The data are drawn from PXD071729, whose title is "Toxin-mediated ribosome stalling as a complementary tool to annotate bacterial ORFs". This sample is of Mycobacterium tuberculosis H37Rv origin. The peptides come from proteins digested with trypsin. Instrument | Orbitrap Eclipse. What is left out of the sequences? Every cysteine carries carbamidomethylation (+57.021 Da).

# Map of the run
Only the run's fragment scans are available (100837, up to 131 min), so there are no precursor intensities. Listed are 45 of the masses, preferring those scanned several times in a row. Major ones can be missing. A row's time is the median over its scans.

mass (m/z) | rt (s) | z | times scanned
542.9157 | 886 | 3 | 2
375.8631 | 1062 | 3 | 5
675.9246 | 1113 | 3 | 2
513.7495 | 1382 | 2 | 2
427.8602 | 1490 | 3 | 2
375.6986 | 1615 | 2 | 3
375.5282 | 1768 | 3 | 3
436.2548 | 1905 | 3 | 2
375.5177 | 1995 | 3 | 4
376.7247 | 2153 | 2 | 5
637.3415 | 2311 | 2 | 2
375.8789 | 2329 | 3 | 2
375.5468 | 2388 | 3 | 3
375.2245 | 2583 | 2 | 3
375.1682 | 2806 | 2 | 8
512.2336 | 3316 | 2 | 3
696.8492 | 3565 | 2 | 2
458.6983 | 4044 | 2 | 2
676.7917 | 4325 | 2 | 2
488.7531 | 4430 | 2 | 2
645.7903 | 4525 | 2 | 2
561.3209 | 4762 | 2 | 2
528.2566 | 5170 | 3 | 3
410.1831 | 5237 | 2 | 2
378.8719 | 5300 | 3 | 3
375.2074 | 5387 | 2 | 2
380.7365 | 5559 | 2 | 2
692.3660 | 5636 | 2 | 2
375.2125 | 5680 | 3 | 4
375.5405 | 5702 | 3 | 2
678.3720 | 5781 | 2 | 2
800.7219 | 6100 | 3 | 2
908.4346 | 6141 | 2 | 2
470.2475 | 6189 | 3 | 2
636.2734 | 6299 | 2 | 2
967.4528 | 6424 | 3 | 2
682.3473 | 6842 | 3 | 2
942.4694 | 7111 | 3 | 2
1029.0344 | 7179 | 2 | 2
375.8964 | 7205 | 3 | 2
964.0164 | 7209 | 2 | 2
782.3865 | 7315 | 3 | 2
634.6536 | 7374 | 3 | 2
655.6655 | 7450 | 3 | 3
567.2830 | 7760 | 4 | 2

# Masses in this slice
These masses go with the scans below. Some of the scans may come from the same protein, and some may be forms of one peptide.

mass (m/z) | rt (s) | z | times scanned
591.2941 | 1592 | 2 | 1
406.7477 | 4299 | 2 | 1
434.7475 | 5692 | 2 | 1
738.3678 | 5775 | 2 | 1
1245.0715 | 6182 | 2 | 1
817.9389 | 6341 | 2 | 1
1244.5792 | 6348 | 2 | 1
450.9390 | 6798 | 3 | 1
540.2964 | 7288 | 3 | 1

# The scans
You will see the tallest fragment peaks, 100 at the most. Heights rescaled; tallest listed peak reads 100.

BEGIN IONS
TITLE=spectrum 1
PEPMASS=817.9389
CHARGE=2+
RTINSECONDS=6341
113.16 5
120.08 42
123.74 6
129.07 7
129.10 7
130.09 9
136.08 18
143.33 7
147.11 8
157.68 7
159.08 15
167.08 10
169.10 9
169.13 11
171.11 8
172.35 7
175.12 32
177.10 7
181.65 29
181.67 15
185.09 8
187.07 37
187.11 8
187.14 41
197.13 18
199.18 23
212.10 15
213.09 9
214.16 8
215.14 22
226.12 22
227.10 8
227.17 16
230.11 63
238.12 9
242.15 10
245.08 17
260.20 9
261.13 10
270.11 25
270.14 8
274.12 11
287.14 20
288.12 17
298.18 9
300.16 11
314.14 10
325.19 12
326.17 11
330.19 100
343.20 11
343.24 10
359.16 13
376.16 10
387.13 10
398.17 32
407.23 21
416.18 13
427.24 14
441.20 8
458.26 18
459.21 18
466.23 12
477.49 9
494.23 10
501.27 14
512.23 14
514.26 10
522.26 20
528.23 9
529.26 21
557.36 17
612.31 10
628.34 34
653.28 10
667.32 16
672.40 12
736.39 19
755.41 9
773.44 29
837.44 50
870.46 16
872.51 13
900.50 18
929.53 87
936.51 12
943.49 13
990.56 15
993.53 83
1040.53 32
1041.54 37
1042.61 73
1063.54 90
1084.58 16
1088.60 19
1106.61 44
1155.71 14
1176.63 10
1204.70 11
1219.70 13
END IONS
Matched peaks:
929.53 y9-CH4SO
993.53 y9
837.44 y7
1106.61 y10
187.07 b2
398.17 b4-H2O
773.44 y7-CH4SO
270.11 b3-H2O
407.23 y3
529.26 b5
522.26 y4
1088.60 y10-H2O
736.39 y6
458.26 y4-CH4SO
288.12 b3
159.08 a2
501.27 a5
512.23 b5-NH3
872.51 y8-CH4SO
416.18 b4
1219.70 y11
359.16 ETQ internal
325.19 TQI-H2O internal
936.51 y8
343.20 TQI internal
376.16 LDM(ox) internal
260.20 y2
130.09 y1-NH3
147.11 y1
129.10 y1-H2O
Possible identities:
- GETQILGVTTLDM(ox)IK [near certain, 99%]
From: Polyribonucleotide nucleotidyltransferase (pnp, P9WI57)

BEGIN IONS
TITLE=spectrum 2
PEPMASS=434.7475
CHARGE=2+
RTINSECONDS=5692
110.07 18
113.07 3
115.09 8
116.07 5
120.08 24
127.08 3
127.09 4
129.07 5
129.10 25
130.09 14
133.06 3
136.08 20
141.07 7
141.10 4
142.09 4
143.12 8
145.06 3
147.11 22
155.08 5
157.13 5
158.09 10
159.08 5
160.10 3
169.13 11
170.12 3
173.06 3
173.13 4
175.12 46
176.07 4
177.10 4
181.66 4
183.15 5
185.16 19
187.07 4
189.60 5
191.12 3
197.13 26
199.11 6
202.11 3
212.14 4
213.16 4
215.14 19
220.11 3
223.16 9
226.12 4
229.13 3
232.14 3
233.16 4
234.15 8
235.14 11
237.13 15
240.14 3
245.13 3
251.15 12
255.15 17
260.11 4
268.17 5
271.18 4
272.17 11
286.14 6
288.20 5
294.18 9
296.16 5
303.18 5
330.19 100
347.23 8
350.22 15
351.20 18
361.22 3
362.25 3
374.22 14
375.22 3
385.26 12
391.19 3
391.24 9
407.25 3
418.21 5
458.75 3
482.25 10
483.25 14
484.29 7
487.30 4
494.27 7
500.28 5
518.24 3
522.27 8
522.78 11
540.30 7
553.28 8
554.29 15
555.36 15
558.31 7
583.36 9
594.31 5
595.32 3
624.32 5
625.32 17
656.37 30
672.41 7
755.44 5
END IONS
Matched peaks:
129.10 y1-H2O
147.11 y1
110.07 immonium H
130.09 y1-NH3
583.36 y5
347.23 y3
522.27 b5
234.15 y2
484.29 y4
494.27 a5
286.14 b3
145.06 a2
173.06 b2
Possible identities:
- DGLVHISK [very likely, 90%]
From: Polyribonucleotide nucleotidyltransferase (pnp, P9WI57)
Probable co-eluting peptide: ELAAMGFK (2+), giving y2 294.18, y3 351.20, y4 482.25, y5 553.28, y6 624.32

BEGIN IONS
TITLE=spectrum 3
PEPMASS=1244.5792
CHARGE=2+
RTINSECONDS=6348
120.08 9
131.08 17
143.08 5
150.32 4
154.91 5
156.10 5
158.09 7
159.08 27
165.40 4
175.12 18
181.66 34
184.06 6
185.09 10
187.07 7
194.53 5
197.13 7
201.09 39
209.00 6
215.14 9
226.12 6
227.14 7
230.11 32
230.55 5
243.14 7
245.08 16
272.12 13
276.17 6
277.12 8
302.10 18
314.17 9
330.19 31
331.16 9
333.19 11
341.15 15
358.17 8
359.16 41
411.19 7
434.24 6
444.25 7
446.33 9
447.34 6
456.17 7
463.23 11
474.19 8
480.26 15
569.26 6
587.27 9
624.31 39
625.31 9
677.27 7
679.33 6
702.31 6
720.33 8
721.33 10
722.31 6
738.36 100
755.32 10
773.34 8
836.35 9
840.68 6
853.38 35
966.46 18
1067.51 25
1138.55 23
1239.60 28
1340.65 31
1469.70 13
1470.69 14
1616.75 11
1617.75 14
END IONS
Matched peaks:
738.36 y7
359.16 b4
624.31 y6
201.09 AE internal
853.38 y8
230.11 b3
1340.65 y13
1239.60 y12
159.08 b2
1067.51 y10
1138.55 y11
966.46 y9
175.12 y1
302.10 DEG internal
131.08 a2
245.08 DE internal
341.15 b4-H2O
480.26 y4
1617.75 b16-H2O
1470.69 y14 13C
272.12 AAE internal
1469.70 y14
1616.75 y15
333.19 y3
463.23 y4-NH3
721.33 y7-NH3
755.32 b8-H2O
120.08 immonium F
331.16 a4
314.17 AEI internal
587.27 b6
836.35 y8-NH3
215.14 TI internal
277.12 FE internal
187.07 EG internal
197.13 TI-H2O internal
158.09 y1-NH3
243.14 EI internal
569.26 b6-H2O
276.17 y2
143.08 AA internal
Possible identities:
- SAAEIDEGVFETTATIDNGSFGTR [near certain, 99%]
From: Polyribonucleotide nucleotidyltransferase (pnp, P9WI57)

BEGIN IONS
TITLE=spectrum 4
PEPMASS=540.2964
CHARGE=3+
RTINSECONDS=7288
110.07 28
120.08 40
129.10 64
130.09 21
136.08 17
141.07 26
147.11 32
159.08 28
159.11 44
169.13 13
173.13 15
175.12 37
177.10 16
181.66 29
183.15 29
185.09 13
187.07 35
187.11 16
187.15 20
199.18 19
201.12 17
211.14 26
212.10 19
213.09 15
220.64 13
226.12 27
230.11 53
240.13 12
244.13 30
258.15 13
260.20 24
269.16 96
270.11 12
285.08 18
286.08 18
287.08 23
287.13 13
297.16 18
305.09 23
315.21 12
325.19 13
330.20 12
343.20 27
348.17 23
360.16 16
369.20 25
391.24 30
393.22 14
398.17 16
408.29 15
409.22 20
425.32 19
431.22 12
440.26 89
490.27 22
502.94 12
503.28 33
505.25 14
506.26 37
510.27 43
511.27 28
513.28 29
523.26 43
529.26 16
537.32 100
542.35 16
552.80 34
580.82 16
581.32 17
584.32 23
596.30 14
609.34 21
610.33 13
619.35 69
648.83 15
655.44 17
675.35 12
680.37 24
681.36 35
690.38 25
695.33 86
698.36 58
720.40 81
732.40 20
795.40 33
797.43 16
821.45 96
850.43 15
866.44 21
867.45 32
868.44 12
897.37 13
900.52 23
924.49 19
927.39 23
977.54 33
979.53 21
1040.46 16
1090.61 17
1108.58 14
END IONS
Relative to scan 1, the neutral mass is about 16.00 Da lighter. Shared peaks include that scan's b2, b5, y1 and y2. Moved by the same mass: that scan's y3 to 391.24, y4 to 506.26, y6 to 720.40, y7 to 821.45, y9 to 977.54.
Matched peaks:
821.45 y7
720.40 y6
619.35 y5
129.10 y1-H2O
506.26 y4
187.07 b2
681.36 b7-H2O
977.54 y9
147.11 y1
391.24 y3
159.08 a2
260.20 y2
130.09 y1-NH3
1090.61 y10
360.16 LDM internal
529.26 b5
398.17 b4-H2O
258.15 GVT internal
270.11 b3-H2O
240.13 GVT-H2O internal
Possible identities:
- GETQILGVTTLDMIK [near certain, 99%]
From: Polyribonucleotide nucleotidyltransferase (pnp, P9WI57)
Probable co-eluting peptide: SVGVPAGAIADAVTSFR (3+), giving y1 175.12, b2 187.11, b3 244.13, b4 343.20, y3 409.22, y4 510.27, y5 609.34, y6 680.37, y7 795.40, y8 866.44, y9 979.53

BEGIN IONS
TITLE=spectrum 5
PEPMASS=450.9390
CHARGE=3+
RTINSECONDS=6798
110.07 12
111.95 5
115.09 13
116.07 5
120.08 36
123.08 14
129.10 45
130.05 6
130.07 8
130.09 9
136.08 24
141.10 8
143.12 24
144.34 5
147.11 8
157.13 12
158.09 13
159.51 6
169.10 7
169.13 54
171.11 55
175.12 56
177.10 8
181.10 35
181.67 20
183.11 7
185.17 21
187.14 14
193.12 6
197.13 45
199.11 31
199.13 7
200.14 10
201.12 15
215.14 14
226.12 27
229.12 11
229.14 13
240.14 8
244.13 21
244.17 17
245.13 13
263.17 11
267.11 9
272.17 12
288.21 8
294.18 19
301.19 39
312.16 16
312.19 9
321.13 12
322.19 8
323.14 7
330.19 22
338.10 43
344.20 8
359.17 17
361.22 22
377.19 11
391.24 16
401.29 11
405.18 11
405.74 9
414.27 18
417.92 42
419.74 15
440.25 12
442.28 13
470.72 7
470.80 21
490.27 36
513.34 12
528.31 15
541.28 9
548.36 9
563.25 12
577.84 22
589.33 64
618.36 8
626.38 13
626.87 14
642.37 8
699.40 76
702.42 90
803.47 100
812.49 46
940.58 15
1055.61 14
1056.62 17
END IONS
Matched peaks:
699.40 y7
169.13 a2
812.49 y8
129.10 y1-H2O
197.13 b2
417.92 y12+++
301.19 y3
577.84 y11++
470.80 y9++
414.27 y4
1056.62 y10 13C
244.17 y2
312.16 PVD internal
528.31 y10++
419.74 b8++
940.58 y9
1055.61 y10
626.87 y12++ 13C
626.38 y12++
440.25 PVDK internal
513.34 y5
130.09 y1-NH3
147.11 y1
199.13 y4-NH3++
Possible identities:
- VPVDKIGEVIGPK [near certain, 99%]
From: Polyribonucleotide nucleotidyltransferase (pnp, P9WI57)

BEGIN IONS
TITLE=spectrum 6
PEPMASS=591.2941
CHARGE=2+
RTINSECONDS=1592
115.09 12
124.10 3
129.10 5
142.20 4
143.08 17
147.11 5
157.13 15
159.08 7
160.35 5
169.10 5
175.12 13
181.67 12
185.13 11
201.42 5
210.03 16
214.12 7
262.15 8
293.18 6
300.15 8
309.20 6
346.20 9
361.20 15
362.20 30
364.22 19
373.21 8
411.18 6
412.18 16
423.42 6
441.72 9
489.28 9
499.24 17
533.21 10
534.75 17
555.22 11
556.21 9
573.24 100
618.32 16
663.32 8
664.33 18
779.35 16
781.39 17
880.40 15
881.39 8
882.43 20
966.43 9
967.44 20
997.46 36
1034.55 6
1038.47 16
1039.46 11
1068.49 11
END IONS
Matched peaks:
997.46 y8
882.43 y7
534.75 y9++
781.39 y6
499.24 y8++
618.32 y5
157.13 a2
185.13 b2
1068.49 y9
441.72 y7++
489.28 y4
300.15 b3
129.10 y1-H2O
147.11 y1
Possible identities:
- LADTYEGREK [near certain, 99%]
From: Polyribonucleotide nucleotidyltransferase (pnp, P9WI57)

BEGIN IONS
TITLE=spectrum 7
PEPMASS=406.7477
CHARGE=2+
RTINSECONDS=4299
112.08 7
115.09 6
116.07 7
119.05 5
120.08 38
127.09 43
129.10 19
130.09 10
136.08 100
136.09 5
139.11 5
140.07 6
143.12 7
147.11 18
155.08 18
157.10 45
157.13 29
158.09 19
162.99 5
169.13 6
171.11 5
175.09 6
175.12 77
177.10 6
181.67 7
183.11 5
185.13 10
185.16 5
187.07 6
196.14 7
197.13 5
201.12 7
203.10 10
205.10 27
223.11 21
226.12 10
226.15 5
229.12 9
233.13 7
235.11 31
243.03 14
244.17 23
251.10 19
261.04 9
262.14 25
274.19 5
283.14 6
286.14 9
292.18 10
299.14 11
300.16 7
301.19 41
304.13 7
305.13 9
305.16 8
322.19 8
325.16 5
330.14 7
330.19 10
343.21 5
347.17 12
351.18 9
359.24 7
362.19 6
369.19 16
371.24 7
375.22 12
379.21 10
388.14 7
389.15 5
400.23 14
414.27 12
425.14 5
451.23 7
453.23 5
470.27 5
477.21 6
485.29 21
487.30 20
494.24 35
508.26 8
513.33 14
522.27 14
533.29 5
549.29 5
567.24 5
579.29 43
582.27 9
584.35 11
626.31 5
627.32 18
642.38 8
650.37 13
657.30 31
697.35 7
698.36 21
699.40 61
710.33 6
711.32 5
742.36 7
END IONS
Relative to scan 5, the neutral mass is about 538.31 Da lighter. Shared peaks include scan 5's y1, y2, y3, y4 and y7.
Matched peaks:
699.40 y7
301.19 y3
244.17 y2
129.10 y1-H2O
147.11 y1
414.27 y4
130.09 y1-NH3
642.38 y6
300.16 b3
143.12 a2
171.11 b2
226.15 y2-H2O
Possible identities:
- IGEVIGPK [very likely, 90%]
From: Polyribonucleotide nucleotidyltransferase (pnp, P9WI57)
Probable co-eluting peptide: TMAEGFR (2+), giving y1 175.12, b3 304.13, y2 322.19, y3 379.21, y5 579.29, y6 710.33

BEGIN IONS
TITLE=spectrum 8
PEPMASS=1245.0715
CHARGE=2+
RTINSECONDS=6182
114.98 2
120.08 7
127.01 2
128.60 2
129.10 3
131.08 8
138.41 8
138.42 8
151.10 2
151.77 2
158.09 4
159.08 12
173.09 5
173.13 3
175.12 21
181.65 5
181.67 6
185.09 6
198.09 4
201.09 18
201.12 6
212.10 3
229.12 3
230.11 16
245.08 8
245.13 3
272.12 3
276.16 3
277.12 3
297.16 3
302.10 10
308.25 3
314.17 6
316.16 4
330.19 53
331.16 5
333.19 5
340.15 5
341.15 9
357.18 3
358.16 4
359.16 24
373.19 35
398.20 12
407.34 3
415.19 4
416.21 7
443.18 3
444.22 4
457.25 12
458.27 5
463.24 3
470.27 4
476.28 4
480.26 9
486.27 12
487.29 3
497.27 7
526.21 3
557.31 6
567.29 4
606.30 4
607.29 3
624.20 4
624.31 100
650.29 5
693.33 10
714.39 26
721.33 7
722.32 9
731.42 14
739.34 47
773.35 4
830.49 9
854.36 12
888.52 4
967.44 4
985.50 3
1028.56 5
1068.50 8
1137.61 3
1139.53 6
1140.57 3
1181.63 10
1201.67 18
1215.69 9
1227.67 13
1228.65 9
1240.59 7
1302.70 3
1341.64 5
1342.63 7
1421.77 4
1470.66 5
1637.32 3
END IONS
Against scan 3, this peptide measures about 0.98 Da heavier. The peaks in common include that scan's b2, b3, b4, y1, y2, y3, y4 and y6. Moved by the same mass: that scan's y7 to 739.34, y8 to 854.36, y9 to 967.44, y10 to 1068.50, y11 to 1139.53.
Matched peaks:
624.31 y6
739.34 y7
359.16 b4
175.12 y1
201.09 AE internal
230.11 b3
854.36 y8
159.08 b2
302.10 DEG internal
722.32 y7-NH3
480.26 y4
341.15 b4-H2O
131.08 a2
245.08 DE internal
1068.50 y10
721.33 y7-H2O
1240.59 y12
120.08 immonium F
314.17 AEI internal
201.12 ID-CO internal
1139.53 y11
1470.66 y14
173.09 TA internal
333.19 y3
1341.64 y13
567.29 y5
967.44 y9
158.09 y1-NH3
773.35 b8
606.30 y6-H2O
316.16 y3-NH3
277.12 FE internal
229.12 ID internal
607.29 y6-NH3
212.10 b3-H2O
463.24 y4-NH3
272.12 AAE internal
276.16 y2
Possible identities:
- SAAEIDEGVFETTATIDN(deam)GSFGTR [near certain, 99%]
From: Polyribonucleotide nucleotidyltransferase (pnp, P9WI57)

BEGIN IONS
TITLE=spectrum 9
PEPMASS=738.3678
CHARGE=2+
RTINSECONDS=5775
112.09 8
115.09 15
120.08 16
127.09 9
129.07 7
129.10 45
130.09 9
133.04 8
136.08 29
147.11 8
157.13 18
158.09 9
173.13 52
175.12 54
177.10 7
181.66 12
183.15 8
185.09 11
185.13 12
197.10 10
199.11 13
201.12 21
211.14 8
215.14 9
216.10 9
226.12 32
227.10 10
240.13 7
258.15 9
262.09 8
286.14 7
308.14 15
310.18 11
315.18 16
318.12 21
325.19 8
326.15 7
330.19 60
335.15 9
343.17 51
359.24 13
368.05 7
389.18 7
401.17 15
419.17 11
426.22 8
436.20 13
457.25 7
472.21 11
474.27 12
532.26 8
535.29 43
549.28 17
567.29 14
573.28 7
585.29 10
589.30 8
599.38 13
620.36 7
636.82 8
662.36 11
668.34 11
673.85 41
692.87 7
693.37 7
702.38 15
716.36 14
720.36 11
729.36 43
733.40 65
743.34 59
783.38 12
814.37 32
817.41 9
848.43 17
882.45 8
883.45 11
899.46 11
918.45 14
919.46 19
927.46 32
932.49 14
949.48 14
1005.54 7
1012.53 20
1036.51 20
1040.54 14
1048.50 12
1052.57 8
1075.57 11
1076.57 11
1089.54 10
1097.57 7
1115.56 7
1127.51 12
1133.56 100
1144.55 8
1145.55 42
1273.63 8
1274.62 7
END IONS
Matched peaks:
1133.56 y10
733.40 y6
743.34 b7
175.12 y1
343.17 b3
729.36 parent-H2O++
673.85 y12++
814.37 b8
927.46 b9
318.12 y2-NH3
1036.51 y9
157.13 AI-CO internal
848.43 y7
549.28 y4
315.18 a3
401.17 PSTD internal
949.48 y8
567.29 y10++
1040.54 b10
436.20 y3
185.13 AI internal
899.46 a9
185.09 PS internal
472.21 PSTDA internal
662.36 y5
419.17 y3-NH3
585.29 PSTDAI internal
335.15 y2
215.14 LT internal
158.09 y1-NH3
112.09 immonium R-NH3
532.26 y4-NH3
636.82 y11-NH3++
262.09 TC internal
133.04 immonium C(cam)
286.14 PST internal
326.15 b3-NH3
1115.56 y10-H2O
Possible identities:
- EGRPSTDAILTCR [near certain, 99%]
From: Polyribonucleotide nucleotidyltransferase (pnp, P9WI57)

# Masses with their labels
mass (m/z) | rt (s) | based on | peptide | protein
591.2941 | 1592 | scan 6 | LADTYEGREK | pnp
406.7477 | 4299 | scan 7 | IGEVIGPK | pnp
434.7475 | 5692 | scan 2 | DGLVHISK | pnp
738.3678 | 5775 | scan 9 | EGRPSTDAILTCR | pnp
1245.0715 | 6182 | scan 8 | SAAEIDEGVFETTATIDN(deam)GSFGTR | pnp
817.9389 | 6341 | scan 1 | GETQILGVTTLDM(ox)IK | pnp
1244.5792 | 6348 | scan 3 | SAAEIDEGVFETTATIDNGSFGTR | pnp
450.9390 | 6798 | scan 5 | VPVDKIGEVIGPK | pnp
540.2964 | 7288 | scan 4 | GETQILGVTTLDMIK | pnp

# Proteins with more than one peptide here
- Scans 1, 2, 3, 4, 5, 6, 7, 8 and 9: 7 peptides of Polyribonucleotide nucleotidyltransferase (pnp, P9WI57). These scans cover residues 2-25, 93-105, 313-322, 377-391, 602-614 and 690-697 of its 752 residues.